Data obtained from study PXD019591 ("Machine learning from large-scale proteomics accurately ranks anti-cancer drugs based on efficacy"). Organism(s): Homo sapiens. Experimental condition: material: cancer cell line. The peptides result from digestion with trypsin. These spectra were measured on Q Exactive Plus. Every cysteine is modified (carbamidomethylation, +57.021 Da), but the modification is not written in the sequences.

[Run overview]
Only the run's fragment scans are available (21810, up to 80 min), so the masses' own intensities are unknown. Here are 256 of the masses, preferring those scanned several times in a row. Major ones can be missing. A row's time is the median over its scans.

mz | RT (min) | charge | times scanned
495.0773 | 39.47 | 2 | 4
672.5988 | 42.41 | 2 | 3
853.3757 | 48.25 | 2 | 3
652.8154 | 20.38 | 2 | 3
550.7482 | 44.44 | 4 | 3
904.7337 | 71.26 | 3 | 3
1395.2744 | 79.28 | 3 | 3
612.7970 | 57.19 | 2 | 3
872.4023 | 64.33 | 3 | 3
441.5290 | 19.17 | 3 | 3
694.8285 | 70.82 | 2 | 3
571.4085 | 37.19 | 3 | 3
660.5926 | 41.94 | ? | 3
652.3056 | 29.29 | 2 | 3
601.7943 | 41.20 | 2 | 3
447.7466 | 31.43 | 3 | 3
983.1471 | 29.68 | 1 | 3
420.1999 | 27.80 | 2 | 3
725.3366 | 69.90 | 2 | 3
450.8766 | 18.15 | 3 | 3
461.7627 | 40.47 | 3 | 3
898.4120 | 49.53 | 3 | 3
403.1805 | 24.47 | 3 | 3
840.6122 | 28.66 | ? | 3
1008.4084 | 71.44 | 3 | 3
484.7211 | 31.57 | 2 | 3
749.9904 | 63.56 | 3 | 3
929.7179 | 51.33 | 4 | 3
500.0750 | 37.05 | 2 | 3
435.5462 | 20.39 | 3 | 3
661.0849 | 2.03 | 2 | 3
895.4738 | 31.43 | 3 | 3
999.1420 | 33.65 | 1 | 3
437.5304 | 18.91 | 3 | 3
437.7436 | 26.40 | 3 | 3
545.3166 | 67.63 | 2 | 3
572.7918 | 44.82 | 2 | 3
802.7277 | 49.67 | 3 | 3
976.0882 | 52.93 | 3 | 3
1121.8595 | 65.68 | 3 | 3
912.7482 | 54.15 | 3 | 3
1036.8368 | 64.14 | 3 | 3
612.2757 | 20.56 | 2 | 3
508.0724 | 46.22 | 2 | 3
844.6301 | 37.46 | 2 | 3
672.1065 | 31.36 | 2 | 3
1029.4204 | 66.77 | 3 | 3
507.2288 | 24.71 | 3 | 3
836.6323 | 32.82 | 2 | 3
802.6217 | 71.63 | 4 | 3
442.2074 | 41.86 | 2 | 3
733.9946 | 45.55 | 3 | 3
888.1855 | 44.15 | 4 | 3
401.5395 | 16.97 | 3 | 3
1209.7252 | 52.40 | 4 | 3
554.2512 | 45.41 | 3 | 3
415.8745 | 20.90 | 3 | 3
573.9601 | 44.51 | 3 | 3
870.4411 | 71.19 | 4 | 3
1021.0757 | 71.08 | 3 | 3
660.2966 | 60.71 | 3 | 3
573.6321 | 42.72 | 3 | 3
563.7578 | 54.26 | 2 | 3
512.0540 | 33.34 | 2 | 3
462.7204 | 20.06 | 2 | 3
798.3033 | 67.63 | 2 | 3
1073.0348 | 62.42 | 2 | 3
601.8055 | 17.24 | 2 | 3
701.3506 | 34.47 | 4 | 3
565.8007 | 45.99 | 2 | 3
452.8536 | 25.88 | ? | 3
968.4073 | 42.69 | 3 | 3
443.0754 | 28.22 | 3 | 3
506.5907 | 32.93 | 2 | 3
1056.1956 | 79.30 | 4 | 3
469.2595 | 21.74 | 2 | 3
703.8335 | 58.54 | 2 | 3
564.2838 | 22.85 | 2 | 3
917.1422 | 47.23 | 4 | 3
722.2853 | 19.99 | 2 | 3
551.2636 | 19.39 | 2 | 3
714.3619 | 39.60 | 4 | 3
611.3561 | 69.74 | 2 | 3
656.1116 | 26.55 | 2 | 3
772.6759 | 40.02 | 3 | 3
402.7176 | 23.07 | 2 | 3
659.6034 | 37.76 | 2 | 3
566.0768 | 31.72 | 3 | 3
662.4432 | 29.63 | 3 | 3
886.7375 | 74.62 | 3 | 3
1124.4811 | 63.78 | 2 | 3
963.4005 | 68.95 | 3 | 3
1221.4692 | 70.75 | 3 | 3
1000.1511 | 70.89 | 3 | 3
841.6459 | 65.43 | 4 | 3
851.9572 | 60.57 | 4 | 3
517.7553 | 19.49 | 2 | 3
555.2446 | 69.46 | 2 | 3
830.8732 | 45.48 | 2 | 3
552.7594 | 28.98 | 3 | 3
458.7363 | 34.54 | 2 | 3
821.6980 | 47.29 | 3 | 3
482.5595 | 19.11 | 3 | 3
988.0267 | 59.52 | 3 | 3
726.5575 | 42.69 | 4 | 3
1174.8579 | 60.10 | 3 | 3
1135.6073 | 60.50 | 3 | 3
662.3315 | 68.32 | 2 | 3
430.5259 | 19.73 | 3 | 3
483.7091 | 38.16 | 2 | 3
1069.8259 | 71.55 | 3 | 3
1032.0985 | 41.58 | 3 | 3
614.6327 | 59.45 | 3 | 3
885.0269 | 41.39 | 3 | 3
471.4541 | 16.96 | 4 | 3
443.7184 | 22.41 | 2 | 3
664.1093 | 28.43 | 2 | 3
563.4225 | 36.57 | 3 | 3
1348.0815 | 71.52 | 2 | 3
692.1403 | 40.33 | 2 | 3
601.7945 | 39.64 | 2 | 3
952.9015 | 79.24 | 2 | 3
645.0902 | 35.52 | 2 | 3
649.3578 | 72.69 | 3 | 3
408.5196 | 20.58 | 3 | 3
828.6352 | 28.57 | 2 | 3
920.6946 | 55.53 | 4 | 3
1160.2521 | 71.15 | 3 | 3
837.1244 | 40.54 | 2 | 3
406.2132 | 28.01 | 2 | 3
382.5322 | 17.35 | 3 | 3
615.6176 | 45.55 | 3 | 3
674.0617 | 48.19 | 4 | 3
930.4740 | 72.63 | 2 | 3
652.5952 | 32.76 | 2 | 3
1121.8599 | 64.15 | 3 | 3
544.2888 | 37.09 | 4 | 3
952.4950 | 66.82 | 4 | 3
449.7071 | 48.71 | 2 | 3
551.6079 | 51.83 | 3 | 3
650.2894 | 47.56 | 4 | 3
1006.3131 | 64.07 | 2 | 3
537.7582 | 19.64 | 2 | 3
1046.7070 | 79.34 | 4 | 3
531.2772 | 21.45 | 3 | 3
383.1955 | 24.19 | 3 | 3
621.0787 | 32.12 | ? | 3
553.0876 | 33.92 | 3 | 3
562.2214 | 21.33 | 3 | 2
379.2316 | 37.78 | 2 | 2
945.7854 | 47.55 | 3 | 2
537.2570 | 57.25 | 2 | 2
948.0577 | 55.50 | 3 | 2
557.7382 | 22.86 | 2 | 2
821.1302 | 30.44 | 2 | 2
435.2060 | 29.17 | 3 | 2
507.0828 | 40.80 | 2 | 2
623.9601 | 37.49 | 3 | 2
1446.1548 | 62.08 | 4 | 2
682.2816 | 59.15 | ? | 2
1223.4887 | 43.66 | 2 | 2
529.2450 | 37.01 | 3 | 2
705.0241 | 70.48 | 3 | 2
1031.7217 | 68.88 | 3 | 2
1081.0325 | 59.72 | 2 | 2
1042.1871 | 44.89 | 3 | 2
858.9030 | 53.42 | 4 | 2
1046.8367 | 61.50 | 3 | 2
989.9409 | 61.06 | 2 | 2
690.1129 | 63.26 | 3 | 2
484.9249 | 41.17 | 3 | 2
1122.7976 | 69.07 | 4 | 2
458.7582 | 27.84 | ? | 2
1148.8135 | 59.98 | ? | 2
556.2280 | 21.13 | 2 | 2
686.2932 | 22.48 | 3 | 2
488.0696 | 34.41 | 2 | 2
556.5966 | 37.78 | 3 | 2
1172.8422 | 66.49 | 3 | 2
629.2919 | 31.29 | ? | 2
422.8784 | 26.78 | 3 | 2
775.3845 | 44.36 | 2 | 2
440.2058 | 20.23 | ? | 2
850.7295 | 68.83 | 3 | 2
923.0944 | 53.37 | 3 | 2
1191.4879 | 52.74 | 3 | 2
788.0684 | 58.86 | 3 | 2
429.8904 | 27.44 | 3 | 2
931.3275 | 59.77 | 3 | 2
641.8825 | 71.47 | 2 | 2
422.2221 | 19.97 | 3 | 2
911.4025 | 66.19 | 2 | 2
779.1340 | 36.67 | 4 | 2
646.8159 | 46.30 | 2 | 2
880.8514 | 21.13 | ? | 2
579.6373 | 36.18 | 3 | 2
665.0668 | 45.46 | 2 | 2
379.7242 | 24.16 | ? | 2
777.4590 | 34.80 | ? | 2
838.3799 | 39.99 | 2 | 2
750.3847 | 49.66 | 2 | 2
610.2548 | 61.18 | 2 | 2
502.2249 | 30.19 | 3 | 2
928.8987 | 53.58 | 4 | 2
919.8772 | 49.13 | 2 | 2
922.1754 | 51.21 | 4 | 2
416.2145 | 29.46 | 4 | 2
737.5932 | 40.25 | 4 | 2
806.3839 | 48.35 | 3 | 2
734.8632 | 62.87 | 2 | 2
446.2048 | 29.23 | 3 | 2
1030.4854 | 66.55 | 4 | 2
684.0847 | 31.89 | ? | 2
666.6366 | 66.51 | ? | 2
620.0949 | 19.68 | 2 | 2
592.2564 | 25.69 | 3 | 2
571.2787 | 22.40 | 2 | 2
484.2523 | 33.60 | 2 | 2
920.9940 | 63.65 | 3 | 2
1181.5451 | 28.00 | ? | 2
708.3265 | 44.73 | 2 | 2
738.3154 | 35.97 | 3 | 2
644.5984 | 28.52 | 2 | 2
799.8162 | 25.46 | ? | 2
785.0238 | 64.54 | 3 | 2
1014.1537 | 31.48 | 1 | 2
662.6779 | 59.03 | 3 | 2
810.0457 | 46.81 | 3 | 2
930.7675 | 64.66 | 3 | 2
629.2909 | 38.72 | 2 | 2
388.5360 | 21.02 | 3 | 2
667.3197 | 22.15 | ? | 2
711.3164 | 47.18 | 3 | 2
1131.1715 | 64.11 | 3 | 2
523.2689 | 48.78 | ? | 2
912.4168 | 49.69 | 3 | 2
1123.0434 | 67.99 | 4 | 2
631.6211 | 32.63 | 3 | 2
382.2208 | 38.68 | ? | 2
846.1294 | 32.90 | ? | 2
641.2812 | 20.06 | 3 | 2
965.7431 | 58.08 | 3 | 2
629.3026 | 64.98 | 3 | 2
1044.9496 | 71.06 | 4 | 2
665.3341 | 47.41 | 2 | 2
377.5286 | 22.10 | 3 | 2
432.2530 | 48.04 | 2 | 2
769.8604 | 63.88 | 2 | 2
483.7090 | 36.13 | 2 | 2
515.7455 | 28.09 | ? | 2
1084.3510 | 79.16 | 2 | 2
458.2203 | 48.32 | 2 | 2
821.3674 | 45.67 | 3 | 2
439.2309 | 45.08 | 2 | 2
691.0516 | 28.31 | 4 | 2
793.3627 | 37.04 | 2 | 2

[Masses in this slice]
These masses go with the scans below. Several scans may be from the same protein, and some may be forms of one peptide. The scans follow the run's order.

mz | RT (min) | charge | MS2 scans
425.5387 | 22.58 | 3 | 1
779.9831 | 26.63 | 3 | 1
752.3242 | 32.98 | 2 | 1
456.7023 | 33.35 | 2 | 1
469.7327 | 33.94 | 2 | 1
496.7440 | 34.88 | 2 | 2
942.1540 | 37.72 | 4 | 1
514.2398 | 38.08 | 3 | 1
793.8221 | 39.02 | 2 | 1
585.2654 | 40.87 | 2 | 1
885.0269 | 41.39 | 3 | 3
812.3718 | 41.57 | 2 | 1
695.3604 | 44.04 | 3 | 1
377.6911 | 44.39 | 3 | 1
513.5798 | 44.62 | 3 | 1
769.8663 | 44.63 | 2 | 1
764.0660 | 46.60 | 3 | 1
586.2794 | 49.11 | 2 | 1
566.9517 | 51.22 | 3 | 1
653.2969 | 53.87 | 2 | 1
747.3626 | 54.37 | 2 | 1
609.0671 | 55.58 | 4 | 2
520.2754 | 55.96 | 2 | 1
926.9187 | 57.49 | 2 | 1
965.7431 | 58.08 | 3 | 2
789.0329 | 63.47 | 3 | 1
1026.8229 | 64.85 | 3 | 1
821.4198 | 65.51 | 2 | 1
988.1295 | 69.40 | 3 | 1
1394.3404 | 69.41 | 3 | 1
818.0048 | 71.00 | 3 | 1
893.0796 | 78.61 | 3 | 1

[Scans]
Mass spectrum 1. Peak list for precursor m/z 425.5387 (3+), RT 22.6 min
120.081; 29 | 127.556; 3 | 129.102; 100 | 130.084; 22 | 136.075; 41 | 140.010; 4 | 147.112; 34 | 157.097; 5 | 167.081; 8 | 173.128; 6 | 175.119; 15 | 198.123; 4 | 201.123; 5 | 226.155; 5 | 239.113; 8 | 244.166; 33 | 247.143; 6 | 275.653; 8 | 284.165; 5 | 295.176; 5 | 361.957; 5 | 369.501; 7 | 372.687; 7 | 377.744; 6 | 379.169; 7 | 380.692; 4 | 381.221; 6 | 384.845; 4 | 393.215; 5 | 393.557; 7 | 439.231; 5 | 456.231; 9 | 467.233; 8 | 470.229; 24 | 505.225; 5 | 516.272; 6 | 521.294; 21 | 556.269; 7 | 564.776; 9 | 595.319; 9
Shortlist: none found

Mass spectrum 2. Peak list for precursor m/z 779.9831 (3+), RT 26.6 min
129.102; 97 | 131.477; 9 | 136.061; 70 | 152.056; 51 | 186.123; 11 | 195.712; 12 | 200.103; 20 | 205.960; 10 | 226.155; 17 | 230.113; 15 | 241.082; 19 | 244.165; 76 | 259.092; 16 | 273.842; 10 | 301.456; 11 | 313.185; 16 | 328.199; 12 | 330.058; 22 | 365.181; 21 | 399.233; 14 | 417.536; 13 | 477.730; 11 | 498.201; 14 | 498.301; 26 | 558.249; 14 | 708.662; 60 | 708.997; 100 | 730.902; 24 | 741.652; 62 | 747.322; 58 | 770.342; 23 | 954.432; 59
Shortlist:
1) KAQAVS(ph)EEEEEEEGKSSS(ph)PK - fair, 70%
2) KAQAVSEEEEEEEGKS(ph)SS(ph)PK - speculative, 10%
3) KAQAVSEEEEEEEGKSS(ph)S(ph)PK - speculative, 5%
Labelled peaks, assuming the first: y2 244.165; y4 498.201; y7 770.342; b3 328.199; b4 399.233; b5 498.301; y1-H2O 129.102; y2-H2O 226.155; y3-H3PO4 313.185; b9-H3PO4(2+) 477.730; precursor-H3PO4(3+) 747.322

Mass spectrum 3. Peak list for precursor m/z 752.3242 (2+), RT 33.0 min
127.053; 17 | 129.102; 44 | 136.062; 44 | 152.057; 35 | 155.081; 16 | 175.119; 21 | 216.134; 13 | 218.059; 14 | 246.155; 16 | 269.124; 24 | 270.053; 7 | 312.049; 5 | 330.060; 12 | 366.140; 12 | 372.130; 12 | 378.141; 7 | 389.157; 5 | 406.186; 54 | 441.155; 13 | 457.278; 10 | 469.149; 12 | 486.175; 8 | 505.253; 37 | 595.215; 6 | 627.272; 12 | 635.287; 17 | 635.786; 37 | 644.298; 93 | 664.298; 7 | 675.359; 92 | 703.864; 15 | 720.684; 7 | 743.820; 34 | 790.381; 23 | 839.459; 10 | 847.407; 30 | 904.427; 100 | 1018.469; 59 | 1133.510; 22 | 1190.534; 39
Shortlist:
1) CGPGNNGGDGLVCAR - firm, 99%
Labelled peaks: y1 175.119; y2 246.155; y3 406.186; y4 505.253; y6 675.359; y7 790.381; y8 847.407; y9 904.427; y10 1018.469; b2 218.059; b4 372.130; b5 486.175; y3-NH3 389.157; y13-NH3(2+) 635.287; b5-NH3 469.149; internal-GP 155.081; internal-PGN 269.124

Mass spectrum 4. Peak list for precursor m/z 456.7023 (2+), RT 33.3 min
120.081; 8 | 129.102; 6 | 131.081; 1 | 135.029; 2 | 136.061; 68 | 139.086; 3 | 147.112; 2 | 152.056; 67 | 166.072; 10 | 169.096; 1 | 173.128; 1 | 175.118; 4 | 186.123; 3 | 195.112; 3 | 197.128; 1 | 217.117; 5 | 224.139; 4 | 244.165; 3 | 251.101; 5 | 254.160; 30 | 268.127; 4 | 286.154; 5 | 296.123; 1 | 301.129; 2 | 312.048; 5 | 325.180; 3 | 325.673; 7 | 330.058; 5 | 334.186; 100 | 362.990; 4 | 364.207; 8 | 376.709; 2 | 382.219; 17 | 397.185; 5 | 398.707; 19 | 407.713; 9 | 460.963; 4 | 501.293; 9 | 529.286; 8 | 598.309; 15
Shortlist:
1) RPQFS(ph)PT - good, 95%
Labelled peaks: y2 217.117; b2 254.160; b3 382.219; b4 529.286; b3-H2O 364.207; b5-H3PO4 598.309; a4 501.293; precursor-H3PO4(2+) 407.713; imm(F) 120.081

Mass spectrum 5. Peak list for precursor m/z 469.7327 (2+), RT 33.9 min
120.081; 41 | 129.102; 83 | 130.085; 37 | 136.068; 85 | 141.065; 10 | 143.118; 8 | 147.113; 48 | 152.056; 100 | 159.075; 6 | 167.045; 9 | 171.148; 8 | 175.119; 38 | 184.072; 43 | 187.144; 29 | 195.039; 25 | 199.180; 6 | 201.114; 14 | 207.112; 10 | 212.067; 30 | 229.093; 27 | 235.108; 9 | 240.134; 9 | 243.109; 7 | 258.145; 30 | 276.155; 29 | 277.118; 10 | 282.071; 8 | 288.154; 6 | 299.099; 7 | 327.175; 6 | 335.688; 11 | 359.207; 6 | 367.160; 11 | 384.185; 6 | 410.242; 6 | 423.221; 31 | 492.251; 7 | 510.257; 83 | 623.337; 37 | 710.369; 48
Shortlist:
1) NNSLSFEK - firm, 99%
Labelled peaks: y1 147.113; y2 276.155; y3 423.221; y4 510.257; y5 623.337; y6 710.369; b2 229.093; y1-H2O 129.102; y1-NH3 130.085; y2-H2O 258.145; y4-H2O 492.251; b2-NH3 212.067; b3-NH3 299.099; internal-SF-CO 207.112; internal-SF 235.108; internal-FE 277.118; internal-SLS 288.154; imm(F) 120.081

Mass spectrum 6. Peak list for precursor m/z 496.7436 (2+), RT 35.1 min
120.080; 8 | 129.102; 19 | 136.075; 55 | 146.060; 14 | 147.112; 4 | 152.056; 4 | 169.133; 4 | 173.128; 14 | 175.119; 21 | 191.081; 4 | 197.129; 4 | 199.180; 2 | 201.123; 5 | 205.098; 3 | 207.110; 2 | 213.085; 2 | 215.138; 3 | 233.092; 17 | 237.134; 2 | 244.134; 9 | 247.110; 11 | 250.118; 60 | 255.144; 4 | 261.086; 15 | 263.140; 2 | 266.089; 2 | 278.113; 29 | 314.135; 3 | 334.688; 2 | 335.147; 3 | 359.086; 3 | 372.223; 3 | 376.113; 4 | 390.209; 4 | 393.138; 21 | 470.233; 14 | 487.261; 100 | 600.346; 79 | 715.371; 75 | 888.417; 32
Shortlist:
1) NYDLPTNR - firm, 99%
Labelled peaks: y1 175.119; y3 390.209; y4 487.261; y4(2+) 244.134; y5 600.346; y6 715.371; b2 278.113; b3 393.138; y4-NH3 470.233; b2-NH3 261.086; b3-NH3 376.113; a2 250.118; imm(Y) 136.075

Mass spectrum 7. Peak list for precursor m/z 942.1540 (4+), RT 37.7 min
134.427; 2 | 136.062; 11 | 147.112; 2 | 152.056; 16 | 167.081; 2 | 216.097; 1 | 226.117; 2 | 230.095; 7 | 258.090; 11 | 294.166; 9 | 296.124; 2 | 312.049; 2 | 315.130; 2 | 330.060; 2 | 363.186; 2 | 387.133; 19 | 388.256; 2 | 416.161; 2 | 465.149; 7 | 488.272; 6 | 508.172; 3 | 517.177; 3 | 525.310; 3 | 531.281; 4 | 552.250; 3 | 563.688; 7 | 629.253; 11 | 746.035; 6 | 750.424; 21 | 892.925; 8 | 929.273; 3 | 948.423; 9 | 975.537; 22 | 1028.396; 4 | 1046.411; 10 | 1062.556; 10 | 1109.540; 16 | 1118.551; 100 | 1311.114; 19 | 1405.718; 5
Shortlist:
1) RHS(ph)S(ph)VSDSQPCEPPSVGTEYSQGASPQPQHQLK - good, 85%
Labelled peaks: y1 147.112; y3 388.256; y4 525.310; y6 750.424; y8 975.537; y8(2+) 488.272; y9 1062.556; y13 1405.718; y21(2+) 1118.551; y21(3+) 746.035; b2 294.166; b7(2+) 465.149; y21-H2O(2+) 1109.540; b3-H3PO4 363.186; b5-H3PO4 629.253; b5-H3PO4(2+) 315.130; b7-H3PO4(2+) 416.161; b9-H3PO4 1046.411; b9-H2O(2+) 563.688; internal-SQ 216.097; internal-QP 226.117; internal-PC-CO 230.095; internal-PC 258.090; internal-PCE 387.133

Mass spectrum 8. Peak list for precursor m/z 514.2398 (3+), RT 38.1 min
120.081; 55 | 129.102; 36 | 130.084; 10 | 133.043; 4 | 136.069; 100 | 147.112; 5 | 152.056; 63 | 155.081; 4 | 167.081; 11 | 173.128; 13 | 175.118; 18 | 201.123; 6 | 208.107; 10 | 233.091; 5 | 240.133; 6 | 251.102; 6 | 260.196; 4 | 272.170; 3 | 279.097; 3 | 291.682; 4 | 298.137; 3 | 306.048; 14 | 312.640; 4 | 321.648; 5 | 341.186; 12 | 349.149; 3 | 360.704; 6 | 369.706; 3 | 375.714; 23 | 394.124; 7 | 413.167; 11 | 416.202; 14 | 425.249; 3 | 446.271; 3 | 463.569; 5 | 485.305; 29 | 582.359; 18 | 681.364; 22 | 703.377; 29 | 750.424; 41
Shortlist:
1) GPES(ph)PGEPQPPQLK - fair, 75%
Labelled peaks: y1 147.112; y2 260.196; y4 485.305; y5 582.359; y5(2+) 291.682; b2 155.081; y1-H2O 129.102; y1-NH3 130.084

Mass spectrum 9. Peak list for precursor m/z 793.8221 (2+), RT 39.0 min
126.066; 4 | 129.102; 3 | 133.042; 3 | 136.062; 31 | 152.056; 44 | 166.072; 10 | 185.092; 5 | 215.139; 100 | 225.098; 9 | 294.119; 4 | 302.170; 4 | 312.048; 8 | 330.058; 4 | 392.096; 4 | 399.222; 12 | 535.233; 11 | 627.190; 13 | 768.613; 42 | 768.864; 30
Shortlist:
1) SHS(ph)PSSPDPDTPSPV - fair, 80%
Labelled peaks: y2 215.139; y3 302.170; y4 399.222; b2 225.098; b3 392.096; b3-H3PO4 294.119

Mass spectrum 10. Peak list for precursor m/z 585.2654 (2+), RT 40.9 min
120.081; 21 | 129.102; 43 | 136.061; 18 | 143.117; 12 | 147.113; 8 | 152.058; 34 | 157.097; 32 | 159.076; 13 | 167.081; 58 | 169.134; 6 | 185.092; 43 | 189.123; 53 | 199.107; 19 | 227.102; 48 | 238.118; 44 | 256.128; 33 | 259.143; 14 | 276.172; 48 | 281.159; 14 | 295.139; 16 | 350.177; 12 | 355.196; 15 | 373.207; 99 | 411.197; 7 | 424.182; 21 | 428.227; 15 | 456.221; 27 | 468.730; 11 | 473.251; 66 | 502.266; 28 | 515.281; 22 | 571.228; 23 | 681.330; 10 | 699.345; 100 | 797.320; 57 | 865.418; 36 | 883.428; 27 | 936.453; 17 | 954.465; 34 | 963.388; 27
Shortlist:
1) KFS(ph)QPEPSAV - firm, 99%
Labelled peaks: y2 189.123; y4 373.207; b2 276.172; b4 571.228; b6 797.320; y4-H2O 355.196; b2-NH3 259.143; b4-H3PO4 473.251; b6-H3PO4 699.345; b6-H3PO4(2+) 350.177; b8-H3PO4 883.428; b8-H2O 963.388; b9-H3PO4 954.465; internal-PS-CO 157.097; internal-SA 159.076; internal-PS-H2O 167.081; internal-PS 185.092; internal-PE-CO 199.107; internal-PE 227.102; internal-PSA-H2O 238.118; internal-PSA 256.128; imm(F) 120.081

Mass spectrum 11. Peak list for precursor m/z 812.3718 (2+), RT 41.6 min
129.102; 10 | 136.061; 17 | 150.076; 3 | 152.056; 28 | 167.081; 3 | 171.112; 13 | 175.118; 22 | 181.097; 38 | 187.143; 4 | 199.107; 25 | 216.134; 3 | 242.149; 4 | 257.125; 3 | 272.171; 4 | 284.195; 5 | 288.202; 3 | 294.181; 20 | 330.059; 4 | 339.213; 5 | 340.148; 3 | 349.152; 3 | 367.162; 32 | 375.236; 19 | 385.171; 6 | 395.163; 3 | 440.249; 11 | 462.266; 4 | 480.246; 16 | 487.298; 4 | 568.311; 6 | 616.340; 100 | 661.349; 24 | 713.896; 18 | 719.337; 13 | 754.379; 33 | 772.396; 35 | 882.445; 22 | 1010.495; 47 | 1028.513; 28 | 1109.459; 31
Shortlist:
1) DAPTIQQSS(ph)PGSSLR - good, 90%
2) DAPTIQQS(ph)SPGSSLR - speculative, 10%
Labelled peaks, assuming the first: y1 175.118; y2 288.202; y3 375.236; y4 462.266; y6 616.340; y13(2+) 719.337; b4 385.171; y8-H3PO4 772.396; y10-H3PO4 1028.513; y10-NH3 1109.459; b4-H2O 367.162; b5-H2O 480.246; internal-PT-CO 171.112; internal-PT-H2O 181.097; internal-PT 199.107; internal-IQ 242.149; internal-QQ 257.125; internal-PTIQ 440.249; internal-PTIQQ 568.311

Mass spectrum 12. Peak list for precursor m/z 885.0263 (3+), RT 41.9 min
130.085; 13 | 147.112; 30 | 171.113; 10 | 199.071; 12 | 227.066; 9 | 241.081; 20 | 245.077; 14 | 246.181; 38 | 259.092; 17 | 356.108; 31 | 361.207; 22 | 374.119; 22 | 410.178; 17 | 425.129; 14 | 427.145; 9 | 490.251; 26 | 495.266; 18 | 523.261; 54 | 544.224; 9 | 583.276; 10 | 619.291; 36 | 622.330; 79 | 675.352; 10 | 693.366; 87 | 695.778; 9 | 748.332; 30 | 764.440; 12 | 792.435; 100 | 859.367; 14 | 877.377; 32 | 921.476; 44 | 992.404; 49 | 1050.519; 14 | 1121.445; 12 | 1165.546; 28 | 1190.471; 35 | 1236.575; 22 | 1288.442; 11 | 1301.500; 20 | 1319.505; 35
Shortlist:
1) SGQHLVAVEEDAES(ph)EDEEEEDVK - firm, 99%
Labelled peaks: y1 147.112; y2 246.181; y3 361.207; y4 490.251; y5 619.291; y6 748.332; y7 877.377; y8 992.404; y9 1121.445; y10 1288.442; b4 410.178; b5 523.261; b6 622.330; b7 693.366; b8 792.435; b9 921.476; b10 1050.519; b11 1165.546; b11(2+) 583.276; b12 1236.575; y1-NH3 130.085; y7-H2O 859.367; y10-H3PO4 1190.471; y11-H3PO4 1319.505; y12-H3PO4(2+) 695.778; b7-H2O 675.352; a5 495.266; a8 764.440; internal-VA 171.113; internal-ED-H2O 227.066; internal-EE-H2O 241.081; internal-ED 245.077; internal-EE 259.092; internal-EED-H2O 356.108; internal-EED 374.119

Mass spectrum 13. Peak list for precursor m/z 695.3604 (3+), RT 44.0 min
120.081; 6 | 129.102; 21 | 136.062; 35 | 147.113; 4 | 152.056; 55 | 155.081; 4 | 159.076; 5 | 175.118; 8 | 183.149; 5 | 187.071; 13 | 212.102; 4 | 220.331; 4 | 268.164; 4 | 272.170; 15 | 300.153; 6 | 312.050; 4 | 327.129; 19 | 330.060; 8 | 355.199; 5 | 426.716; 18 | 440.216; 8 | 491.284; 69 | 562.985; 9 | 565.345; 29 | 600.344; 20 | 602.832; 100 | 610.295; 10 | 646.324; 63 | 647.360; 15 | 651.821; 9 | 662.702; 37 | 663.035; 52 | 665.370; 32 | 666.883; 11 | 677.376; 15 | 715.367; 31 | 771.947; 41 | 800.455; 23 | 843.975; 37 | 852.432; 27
Shortlist:
1) GELSGPLKPGS(ph)PYRPPVPR - firm, 99%
Labelled peaks: y1 175.118; y2 272.170; y5 565.345; y8(2+) 491.284; y11(2+) 651.821; b2 187.071; b3 300.153; y11-H3PO4(2+) 602.832; y12-H3PO4(2+) 666.883; y14-H3PO4(2+) 771.947; y15-H3PO4(2+) 800.455; y16-H3PO4(2+) 843.975; a2 159.076; precursor-H3PO4(3+) 662.702; internal-GP 155.081; internal-GPL 268.164; internal-LSGP 355.199; precursor-H3PO4(3+)+i 663.035

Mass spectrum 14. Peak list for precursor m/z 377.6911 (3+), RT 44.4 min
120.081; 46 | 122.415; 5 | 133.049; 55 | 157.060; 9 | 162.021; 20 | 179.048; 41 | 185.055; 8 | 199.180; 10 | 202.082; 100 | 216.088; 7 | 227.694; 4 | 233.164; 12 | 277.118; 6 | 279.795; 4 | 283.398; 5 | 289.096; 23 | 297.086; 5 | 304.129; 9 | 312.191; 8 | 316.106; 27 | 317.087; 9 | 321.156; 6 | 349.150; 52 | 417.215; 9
Shortlist: unassigned

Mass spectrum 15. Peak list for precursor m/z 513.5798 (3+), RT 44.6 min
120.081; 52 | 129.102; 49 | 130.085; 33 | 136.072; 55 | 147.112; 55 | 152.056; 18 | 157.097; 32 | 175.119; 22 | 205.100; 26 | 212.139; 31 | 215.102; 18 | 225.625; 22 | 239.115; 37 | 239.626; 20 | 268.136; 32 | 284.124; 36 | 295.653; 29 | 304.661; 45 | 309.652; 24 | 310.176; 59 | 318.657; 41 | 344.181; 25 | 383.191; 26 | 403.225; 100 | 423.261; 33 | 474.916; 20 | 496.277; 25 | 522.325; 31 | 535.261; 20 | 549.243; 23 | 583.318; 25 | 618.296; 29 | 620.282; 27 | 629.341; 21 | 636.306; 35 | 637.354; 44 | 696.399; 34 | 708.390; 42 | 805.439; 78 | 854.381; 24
Shortlist:
1) GS(ph)ITHGTPADVLYK - tentative, 45%
2) GSIT(ph)HGTPADVLYK - tentative, 45%
3) GSITHGT(ph)PADVLYK - speculative, 5%
Labelled peaks, assuming the first: y1 147.112; y2 310.176; y3 423.261; y4 522.325; y5 637.354; y6 708.390; y7 805.439; y7(2+) 403.225; y1-H2O 129.102; y1-NH3 130.085; b5-H3PO4(2+) 239.626; b6-H3PO4 535.261; b6-H3PO4(2+) 268.136; b7-H3PO4 636.306; b7-H3PO4(2+) 318.657; internal-DV 215.102; internal-TH 239.115; internal-PAD 284.124; internal-PADV 383.191; internal-PADVL 496.277

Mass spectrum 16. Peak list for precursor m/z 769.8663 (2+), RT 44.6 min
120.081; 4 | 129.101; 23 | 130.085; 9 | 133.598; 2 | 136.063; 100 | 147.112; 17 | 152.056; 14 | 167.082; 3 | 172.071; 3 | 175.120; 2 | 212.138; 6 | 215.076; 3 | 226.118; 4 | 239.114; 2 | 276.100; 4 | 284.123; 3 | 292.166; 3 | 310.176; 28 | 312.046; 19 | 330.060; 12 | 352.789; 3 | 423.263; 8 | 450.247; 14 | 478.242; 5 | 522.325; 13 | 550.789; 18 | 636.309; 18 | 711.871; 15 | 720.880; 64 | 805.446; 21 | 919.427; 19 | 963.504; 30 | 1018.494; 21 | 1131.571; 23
Shortlist:
1) GSIT(ph)HGTPADVLYK - fair, 65%
2) GS(ph)ITHGTPADVLYK - speculative, 35%
Labelled peaks, assuming the first: y1 147.112; y2 310.176; y3 423.263; y4 522.325; y7 805.446; y9 963.504; y10(2+) 550.789; y1-H2O 129.101; y1-NH3 130.085; y2-H2O 292.166; b5-H3PO4 478.242; b7-H3PO4 636.309; b10-H3PO4 919.427; b11-H3PO4 1018.494; b12-H3PO4 1131.571; precursor-H3PO4(2+) 720.880; internal-PAD 284.123

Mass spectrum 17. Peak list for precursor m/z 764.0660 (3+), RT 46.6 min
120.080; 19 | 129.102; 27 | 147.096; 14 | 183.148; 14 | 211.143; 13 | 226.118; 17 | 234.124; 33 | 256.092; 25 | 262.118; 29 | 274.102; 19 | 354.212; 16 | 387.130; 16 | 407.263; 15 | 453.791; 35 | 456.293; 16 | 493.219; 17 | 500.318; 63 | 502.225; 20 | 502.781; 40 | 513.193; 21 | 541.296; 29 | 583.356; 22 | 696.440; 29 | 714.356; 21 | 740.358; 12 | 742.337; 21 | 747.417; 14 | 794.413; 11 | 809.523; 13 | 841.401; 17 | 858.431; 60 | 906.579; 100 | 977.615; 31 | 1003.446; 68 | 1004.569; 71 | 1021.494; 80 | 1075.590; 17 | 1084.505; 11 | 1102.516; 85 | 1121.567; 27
Shortlist:
1) NFTKPQDGDVIAPLIT(ph)PQKK - good, 90%
Labelled peaks: y4 500.318; y6 794.413; y8(2+) 502.781; y9 1075.590; b2 262.118; b9 1003.446; b9(2+) 502.225; b10 1102.516; y1-H2O 129.102; y5-H3PO4 583.356; y6-H3PO4 696.440; y7-H3PO4 809.523; y8-H3PO4 906.579; y8-H3PO4(2+) 453.791; y9-H3PO4 977.615; b9-H2O(2+) 493.219; b10-H2O 1084.505; a2 234.124; internal-PL-CO 183.148; internal-PL 211.143; internal-PQ 226.118; internal-KPQ 354.212; internal-PQDGD 513.193; imm(F) 120.080

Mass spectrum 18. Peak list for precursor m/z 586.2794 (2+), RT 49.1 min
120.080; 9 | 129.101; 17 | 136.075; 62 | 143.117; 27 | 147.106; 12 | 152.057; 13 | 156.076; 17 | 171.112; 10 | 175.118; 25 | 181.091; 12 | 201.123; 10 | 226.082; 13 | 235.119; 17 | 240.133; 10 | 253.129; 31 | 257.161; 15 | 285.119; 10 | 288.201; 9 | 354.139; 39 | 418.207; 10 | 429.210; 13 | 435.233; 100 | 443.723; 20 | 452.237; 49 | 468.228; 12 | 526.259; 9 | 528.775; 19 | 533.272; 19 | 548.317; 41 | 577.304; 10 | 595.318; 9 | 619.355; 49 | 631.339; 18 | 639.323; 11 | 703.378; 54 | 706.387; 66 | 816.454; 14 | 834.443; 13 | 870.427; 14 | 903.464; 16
Shortlist:
1) GLS(ph)QSALPYR - firm, 99%
Labelled peaks: y1 175.118; y3 435.233; y4 548.317; y5 619.355; y6 706.387; y7 834.443; b2 171.112; y3-NH3 418.207; y8-H3PO4 903.464; y8-H3PO4(2+) 452.237; b3-H3PO4 240.133; b6-H3PO4 526.259; a2 143.117; imm(Y) 136.075

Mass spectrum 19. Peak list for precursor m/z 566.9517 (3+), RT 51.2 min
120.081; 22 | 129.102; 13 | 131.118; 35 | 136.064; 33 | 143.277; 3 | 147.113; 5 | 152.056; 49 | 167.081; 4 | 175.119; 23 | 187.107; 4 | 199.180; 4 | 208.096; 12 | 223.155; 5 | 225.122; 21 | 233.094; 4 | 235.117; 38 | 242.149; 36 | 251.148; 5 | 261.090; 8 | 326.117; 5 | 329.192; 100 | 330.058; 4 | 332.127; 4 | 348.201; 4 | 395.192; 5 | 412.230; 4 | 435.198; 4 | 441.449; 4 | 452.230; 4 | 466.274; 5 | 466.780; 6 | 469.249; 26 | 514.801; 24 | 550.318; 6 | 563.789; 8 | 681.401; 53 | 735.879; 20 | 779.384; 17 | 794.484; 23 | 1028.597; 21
Shortlist:
1) LQMEAPHIIVGT(ph)PGR - firm, 99%
Labelled peaks: y1 175.119; y3 329.192; y7 779.384; y10(2+) 563.789; b2 242.149; y4-H3PO4 412.230; y5-H3PO4 469.249; y7-H3PO4 681.401; y8-H3PO4 794.484; y9-H3PO4(2+) 466.274; y10-H3PO4 1028.597; y10-H3PO4(2+) 514.801; y11-H3PO4(2+) 550.318; b2-NH3 225.122; b7-H2O(2+) 395.192; internal-HI-CO 223.155; internal-ME-CO 233.094; internal-PH 235.117; internal-HI 251.148; internal-ME 261.090; internal-MEA 332.127; internal-PHI 348.201; internal-EAPH 435.198

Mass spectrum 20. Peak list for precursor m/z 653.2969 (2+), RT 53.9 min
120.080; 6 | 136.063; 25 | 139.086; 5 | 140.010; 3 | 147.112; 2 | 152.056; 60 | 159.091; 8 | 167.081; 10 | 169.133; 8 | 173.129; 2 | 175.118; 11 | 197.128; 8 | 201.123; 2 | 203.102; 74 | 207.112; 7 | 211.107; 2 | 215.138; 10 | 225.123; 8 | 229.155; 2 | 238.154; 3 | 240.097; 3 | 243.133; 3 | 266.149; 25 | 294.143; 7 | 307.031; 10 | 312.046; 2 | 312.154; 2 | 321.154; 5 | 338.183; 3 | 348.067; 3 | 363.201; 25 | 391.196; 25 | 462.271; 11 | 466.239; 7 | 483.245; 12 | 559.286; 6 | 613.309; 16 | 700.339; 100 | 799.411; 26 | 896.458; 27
Shortlist:
1) ELS(ph)PVSFQYR - firm, 99%
Labelled peaks: y1 175.118; y2 338.183; y3 466.239; y4 613.309; y5 700.339; y6 799.411; y7 896.458; b2 243.133; y2-NH3 321.154; y6-H2O(2+) 391.196; y8-H3PO4(2+) 483.245; b2-H2O 225.123; b3-H3PO4 312.154; a2 215.138; internal-PV-CO 169.133; internal-PV 197.128; internal-PVSFQ 559.286; imm(F) 120.080

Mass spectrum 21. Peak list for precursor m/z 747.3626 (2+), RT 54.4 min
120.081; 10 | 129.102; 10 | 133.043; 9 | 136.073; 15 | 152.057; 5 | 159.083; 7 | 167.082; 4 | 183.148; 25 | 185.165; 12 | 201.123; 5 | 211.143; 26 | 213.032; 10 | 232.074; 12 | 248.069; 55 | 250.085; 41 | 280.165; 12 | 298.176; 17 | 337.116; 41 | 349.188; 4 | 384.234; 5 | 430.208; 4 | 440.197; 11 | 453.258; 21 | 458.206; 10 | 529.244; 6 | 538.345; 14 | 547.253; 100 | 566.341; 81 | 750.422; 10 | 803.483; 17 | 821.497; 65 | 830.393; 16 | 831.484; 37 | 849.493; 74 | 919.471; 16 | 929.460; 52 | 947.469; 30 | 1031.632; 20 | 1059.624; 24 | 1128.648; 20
Shortlist:
1) RVQS(ph)LPSVPLSCA - firm, 98%
Labelled peaks: y2 250.085; y3 337.116; y5 547.253; b3 384.234; b8 947.469; y2-H2O 232.074; y5-H2O 529.244; b4-H3PO4 453.258; b5-H3PO4 566.341; b7-H3PO4 750.422; b8-H3PO4 849.493; b8-H2O 929.460; b10-H3PO4 1059.624; a8 919.471; internal-LP-CO 183.148; internal-LS 201.123; internal-LP 211.143; internal-SC 248.069; internal-LPS-H2O 280.165; internal-LPS 298.176; internal-PLSC 458.206; imm(C(cam)) 133.043

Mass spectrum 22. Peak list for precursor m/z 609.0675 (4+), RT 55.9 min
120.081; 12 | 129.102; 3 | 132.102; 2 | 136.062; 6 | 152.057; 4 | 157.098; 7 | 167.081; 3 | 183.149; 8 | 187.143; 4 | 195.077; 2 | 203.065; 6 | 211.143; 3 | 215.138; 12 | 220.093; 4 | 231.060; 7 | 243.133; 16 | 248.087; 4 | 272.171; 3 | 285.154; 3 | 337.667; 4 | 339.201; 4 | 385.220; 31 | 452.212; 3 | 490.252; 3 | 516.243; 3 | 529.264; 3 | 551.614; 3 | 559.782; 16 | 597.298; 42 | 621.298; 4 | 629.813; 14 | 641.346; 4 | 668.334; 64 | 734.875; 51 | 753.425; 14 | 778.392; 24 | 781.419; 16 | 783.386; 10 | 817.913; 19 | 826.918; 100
Shortlist:
1) RLDPDAIPSPIQVIEDDRNNR - good, 90%
Labelled peaks: y5(2+) 337.667; y8(2+) 516.243; y10(2+) 629.813; y12(2+) 734.875; y12(3+) 490.252; y13(2+) 778.392; y14(2+) 826.918; y14(3+) 551.614; b3 385.220; b5 597.298; b6 668.334; b7 781.419; y10-NH3(2+) 621.298; y14-H2O(2+) 817.913; a7 753.425; internal-IP-CO 183.149; internal-DD-CO 203.065; internal-IP 211.143; internal-IE-CO 215.138; internal-DD 231.060; internal-IE 243.133; internal-PIQ 339.201

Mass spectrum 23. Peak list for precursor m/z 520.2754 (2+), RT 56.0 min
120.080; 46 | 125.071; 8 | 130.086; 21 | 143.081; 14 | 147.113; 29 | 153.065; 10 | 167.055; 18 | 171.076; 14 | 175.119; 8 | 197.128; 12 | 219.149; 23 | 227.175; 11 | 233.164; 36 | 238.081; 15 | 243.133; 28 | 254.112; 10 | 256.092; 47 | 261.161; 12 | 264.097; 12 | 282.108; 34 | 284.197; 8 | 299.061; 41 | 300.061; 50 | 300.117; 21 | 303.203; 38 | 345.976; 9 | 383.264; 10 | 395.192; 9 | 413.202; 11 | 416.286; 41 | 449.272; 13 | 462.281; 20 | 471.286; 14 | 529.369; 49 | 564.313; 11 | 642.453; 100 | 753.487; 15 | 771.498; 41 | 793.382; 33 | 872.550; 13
Shortlist:
1) S(ph)TELLLGVK - good, 95%
Labelled peaks: y1 147.113; y3 303.203; y4 416.286; y5 529.369; y6 642.453; y7 771.498; y8 872.550; y1-NH3 130.086; y7-H2O 753.487; b2-H3PO4 171.076; b3-H3PO4 300.117; b4-H3PO4 413.202; precursor-H3PO4(2+) 471.286; internal-LL 227.175; internal-EL 243.133; internal-LLG 284.197; internal-LLGV 383.264

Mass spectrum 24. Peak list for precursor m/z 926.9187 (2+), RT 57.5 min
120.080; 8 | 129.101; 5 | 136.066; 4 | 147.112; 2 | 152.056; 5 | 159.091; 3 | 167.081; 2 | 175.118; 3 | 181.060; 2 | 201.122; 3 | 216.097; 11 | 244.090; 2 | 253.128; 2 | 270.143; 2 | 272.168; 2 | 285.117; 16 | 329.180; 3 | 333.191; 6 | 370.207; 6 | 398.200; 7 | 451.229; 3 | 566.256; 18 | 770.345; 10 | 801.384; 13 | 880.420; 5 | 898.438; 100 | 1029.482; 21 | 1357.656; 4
Shortlist:
1) SQS(ph)LSLQMPPQQDWK - good, 95%
Labelled peaks: y1 147.112; y2 333.191; y6 801.384; y7 898.438; y8 1029.482; y11 1357.656; b2 216.097; y1-H2O 129.101; y7-H2O 880.420; b3-H3PO4 285.117; b4-H3PO4 398.200; internal-LS 201.122; internal-QD 244.090; internal-SLQ 329.180; internal-PPQQ 451.229; internal-PPQQD 566.256; imm(W) 159.091

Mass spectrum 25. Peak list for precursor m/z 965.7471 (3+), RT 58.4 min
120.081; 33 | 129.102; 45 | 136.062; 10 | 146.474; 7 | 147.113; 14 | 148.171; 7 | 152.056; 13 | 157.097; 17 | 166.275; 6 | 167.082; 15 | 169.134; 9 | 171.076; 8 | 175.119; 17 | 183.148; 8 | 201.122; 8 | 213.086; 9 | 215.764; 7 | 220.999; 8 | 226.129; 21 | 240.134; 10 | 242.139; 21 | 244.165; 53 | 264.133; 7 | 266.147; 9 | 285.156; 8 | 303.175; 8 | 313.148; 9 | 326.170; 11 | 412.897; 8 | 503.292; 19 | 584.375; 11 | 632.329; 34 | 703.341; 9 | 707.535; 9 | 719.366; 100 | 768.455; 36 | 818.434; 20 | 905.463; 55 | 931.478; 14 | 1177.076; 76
Shortlist: unassigned

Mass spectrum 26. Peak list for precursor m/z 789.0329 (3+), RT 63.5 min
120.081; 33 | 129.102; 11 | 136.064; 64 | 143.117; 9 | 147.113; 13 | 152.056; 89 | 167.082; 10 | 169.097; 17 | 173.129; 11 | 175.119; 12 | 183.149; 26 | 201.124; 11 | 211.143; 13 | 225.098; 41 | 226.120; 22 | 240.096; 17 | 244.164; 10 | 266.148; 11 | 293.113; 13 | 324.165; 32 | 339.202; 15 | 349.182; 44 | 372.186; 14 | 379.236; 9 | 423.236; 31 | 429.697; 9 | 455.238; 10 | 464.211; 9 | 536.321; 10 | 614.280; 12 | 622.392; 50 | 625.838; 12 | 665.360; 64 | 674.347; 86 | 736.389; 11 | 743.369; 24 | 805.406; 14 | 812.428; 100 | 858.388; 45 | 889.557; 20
Shortlist:
1) SHVVLEFPLQQMDS(ph)PLDSSR - firm, 99%
Labelled peaks: y1 175.119; y3 349.182; y4 464.211; y6 674.347; b2 225.098; b3 324.165; b4 423.236; b5 536.321; b6 665.360; b7 812.428; b8(2+) 455.238; y7-H3PO4 743.369; y7-H3PO4(2+) 372.186; y8-H3PO4 858.388; y8-H3PO4(2+) 429.697; internal-PL-CO 183.149; internal-PL 211.143; internal-PLQ 339.202; imm(F) 120.081

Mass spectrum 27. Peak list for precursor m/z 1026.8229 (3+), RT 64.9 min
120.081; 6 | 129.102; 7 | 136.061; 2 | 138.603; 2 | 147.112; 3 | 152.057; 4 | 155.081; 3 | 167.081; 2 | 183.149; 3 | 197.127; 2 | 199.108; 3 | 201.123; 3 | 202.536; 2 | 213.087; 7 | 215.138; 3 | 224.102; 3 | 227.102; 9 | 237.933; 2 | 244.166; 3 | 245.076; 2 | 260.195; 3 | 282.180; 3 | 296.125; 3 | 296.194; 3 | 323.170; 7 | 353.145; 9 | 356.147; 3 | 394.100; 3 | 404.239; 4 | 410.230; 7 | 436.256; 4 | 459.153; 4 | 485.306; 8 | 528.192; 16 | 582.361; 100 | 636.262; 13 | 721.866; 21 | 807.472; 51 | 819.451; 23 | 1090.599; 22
Shortlist:
1) LSLTSDPEEGDPLALGPES(ph)PGEPQPPQLK - good, 90%
Labelled peaks: y1 147.112; y2 260.195; y4 485.306; y5 582.361; y7 807.472; y7(2+) 404.239; b2 201.123; y1-H2O 129.102; y14-H3PO4(2+) 721.866; b3-H2O 296.194; internal-GP 155.081; internal-LT-H2O 197.127; internal-PE-CO 199.108; internal-DP 213.087; internal-LT 215.138; internal-PE 227.102; internal-PLA 282.180; internal-PQP 323.170; internal-PEE 356.147; internal-PES(ph) 394.100; internal-PPQL 436.256; internal-PEEGD 528.192

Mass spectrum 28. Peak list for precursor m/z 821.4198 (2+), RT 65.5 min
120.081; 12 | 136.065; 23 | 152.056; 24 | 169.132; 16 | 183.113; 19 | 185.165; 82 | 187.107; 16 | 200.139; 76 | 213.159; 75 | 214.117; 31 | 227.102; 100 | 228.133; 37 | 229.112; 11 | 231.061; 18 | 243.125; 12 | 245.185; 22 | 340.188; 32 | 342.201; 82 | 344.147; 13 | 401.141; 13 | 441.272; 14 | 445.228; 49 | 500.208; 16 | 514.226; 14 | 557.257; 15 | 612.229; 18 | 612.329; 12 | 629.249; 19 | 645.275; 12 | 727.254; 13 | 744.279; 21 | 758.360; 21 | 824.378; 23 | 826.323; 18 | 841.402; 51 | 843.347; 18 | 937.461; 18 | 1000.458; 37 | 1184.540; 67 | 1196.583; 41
Shortlist:
1) VIEVGNNDIDDVNII - firm, 99%
Labelled peaks: y2 245.185; b2 213.159; b3 342.201; b4 441.272; b6 612.329; b8 841.402; b11 1184.540; b8-NH3 824.378; b9-NH3 937.461; a2 185.165; internal-DID 344.147; internal-GNND 401.141

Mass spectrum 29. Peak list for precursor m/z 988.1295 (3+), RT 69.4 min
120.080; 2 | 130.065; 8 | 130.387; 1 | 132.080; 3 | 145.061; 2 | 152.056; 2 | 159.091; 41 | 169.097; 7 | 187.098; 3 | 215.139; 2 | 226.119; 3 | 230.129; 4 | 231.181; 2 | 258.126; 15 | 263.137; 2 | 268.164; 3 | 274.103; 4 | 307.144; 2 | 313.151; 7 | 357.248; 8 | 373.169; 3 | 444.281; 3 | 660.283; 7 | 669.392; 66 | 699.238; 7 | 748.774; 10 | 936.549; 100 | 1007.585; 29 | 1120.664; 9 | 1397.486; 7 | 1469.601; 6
Shortlist:
1) SGEVDATSDQEES(ph)VAWALAPAVPQSPLK - tentative, 50%
2) SGEVDATS(ph)DQEESVAWALAPAVPQSPLK - speculative, 35%
Labelled peaks, assuming the first: y3 357.248; y4 444.281; y6 669.392; y9 936.549; y10 1007.585; y11 1120.664; b2 145.061; b3 274.103; b4 373.169; b7 660.283; internal-AP 169.097; internal-PQ 226.119; internal-PAV 268.164; internal-PQS 313.151; imm(W) 159.091

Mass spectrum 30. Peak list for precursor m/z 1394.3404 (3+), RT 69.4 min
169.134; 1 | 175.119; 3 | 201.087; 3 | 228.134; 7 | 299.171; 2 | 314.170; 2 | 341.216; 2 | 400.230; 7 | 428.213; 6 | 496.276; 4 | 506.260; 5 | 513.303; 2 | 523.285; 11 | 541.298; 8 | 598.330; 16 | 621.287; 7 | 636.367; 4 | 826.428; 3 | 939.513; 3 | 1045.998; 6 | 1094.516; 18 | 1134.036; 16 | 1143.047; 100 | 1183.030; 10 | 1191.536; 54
Shortlist:
1) EALNIIGDISTSTVSTPVPPPVDDTWLQSASSHS(ph)PTPQR - tentative, 45%
2) EALNIIGDISTSTVSTPVPPPVDDTWLQSASS(ph)HSPTPQR - speculative, 15%
3) EALNIIGDISTSTVSTPVPPPVDDTWLQSAS(ph)SHSPTPQR - speculative, 15%
4) EALNIIGDISTSTVSTPVPPPVDDTWLQS(ph)ASSHSPTPQR - speculative, 10%
Labelled peaks, assuming the first: y1 175.119; y3 400.230; y5 598.330; b2 201.087; b3 314.170; b4 428.213; b5 541.298; b8 826.428; b9 939.513; y19-H3PO4(2+) 1045.998; y20-H3PO4(2+) 1094.516; y21-H3PO4(2+) 1143.047; y21-H2O(2+) 1183.030; b5-H2O 523.285; b6-H2O 636.367; a5 513.303; internal-LN 228.134; internal-ALN 299.171; internal-LNI 341.216; internal-PPPVD 506.260; internal-PPPVDD 621.287

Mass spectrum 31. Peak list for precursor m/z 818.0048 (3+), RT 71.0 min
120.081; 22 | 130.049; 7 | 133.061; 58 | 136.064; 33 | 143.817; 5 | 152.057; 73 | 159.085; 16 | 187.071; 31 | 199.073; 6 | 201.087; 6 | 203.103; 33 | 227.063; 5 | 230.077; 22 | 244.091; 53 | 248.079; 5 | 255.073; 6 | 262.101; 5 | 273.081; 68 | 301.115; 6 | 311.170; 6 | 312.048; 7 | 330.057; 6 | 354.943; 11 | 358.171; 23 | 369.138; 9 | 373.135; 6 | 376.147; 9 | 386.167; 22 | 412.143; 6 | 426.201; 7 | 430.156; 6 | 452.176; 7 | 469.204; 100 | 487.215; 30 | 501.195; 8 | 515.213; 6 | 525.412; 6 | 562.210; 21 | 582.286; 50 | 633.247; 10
Shortlist:
1) (carb)-DNLTLWTSDTQGDEAEAGEGGEN - speculative, 35%
Labelled peaks: y1 133.061; y2 262.101; y4 376.147; y6 562.210; y7 633.247; b2 273.081; b3 386.167; b4 487.215; y2-H2O 244.091; y3-H2O 301.115; b2-H2O 255.073; b3-NH3 369.138; b4-H2O 469.204; b5-H2O 582.286; a3 358.171; internal-GE 187.071; internal-EA 201.087; internal-GDEA 373.135; internal-QGDE 430.156

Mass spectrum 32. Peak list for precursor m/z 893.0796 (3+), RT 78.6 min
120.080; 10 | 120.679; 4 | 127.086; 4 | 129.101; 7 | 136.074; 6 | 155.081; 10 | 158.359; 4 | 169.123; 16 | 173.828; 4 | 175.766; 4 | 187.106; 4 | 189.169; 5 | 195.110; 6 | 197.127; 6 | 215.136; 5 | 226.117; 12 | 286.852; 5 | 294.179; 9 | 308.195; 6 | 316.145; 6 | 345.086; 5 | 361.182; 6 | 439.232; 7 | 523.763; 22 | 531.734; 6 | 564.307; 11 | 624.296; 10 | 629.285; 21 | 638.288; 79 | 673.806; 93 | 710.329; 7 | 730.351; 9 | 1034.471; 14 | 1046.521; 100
Shortlist: not identified

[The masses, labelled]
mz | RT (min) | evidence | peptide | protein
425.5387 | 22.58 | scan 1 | unlabelled | -
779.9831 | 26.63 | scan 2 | KAQAVS(ph)EEEEEEEGKSSS(ph)PK (site uncertain) | DDX24
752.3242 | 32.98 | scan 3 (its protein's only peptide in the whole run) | CGPGNNGGDGLVCAR | NAXE (rests on one peptide)
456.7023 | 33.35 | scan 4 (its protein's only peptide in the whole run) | RPQFS(ph)PT | HEATR3 (rests on one peptide)
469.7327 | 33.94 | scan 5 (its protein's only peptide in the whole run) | NNSLSFEK | SRP72 (rests on one peptide)
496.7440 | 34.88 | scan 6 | NYDLPTNR | EIF4A1 (or a close relative)
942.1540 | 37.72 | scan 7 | RHS(ph)S(ph)VSDSQPCEPPSVGTEYSQGASPQPQHQLK | CUX1
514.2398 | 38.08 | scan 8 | GPES(ph)PGEPQPPQLK (uncertain) | FKBP15, if the peptide is right
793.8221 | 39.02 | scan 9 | SHS(ph)PSSPDPDTPSPV (uncertain) | STIM1, if the peptide is right
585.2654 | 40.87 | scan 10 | KFS(ph)QPEPSAV | PRAM1
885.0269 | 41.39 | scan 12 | SGQHLVAVEEDAES(ph)EDEEEEDVK | NPM1
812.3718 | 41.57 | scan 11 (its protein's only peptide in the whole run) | DAPTIQQSS(ph)PGSSLR (site uncertain) | NEU3 (rests on one peptide)
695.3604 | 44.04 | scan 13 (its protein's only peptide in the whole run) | GELSGPLKPGS(ph)PYRPPVPR | GSE1 (rests on one peptide)
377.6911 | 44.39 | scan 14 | unlabelled | -
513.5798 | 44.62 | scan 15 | GS(ph)ITHGTPADVLYK (site uncertain) | NCOR2
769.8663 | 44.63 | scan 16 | GSIT(ph)HGTPADVLYK (site uncertain) | NCOR2
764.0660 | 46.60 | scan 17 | NFTKPQDGDVIAPLIT(ph)PQKK | SAMHD1
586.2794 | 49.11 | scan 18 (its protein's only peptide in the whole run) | GLS(ph)QSALPYR | RPS13 (rests on one peptide)
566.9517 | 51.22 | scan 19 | LQMEAPHIIVGT(ph)PGR | EIF4A1
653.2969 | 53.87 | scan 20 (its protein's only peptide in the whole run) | ELS(ph)PVSFQYR | RWDD4 (rests on one peptide)
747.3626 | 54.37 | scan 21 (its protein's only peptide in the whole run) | RVQS(ph)LPSVPLSCA | PNPLA2 (rests on one peptide)
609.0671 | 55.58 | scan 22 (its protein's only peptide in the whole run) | RLDPDAIPSPIQVIEDDRNNR | SEC24C (rests on one peptide)
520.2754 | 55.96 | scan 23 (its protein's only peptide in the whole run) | S(ph)TELLLGVK | RICTOR (rests on one peptide)
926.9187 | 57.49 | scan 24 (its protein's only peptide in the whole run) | SQS(ph)LSLQMPPQQDWK | AMPD3 (rests on one peptide)
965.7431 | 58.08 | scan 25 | unlabelled | -
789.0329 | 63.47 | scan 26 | SHVVLEFPLQQMDS(ph)PLDSSR | EIF2B5
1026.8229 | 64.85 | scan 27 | LSLTSDPEEGDPLALGPES(ph)PGEPQPPQLK | FKBP15
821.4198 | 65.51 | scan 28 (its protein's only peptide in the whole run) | VIEVGNNDIDDVNII | NOMO2 (or a close relative) (rests on one peptide)
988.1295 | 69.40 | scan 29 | SGEVDATSDQEES(ph)VAWALAPAVPQSPLK (site uncertain) | HJURP
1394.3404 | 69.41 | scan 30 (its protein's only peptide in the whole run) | EALNIIGDISTSTVSTPVPPPVDDTWLQSASSHS(ph)PTPQR (site uncertain) | DNM2 (rests on one peptide)
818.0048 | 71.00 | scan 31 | (carb)-DNLTLWTSDTQGDEAEAGEGGEN (only a guess) | YWHAZ, if the peptide is right
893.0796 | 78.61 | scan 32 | unlabelled | -

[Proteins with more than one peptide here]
- Scans 6 and 19: 2 peptides of Eukaryotic initiation factor 4A-I (EIF4A1, P60842). These scans cover residues 147-161 and 346-353 of its 406 residues. 1 of the peptides could also come from a close relative.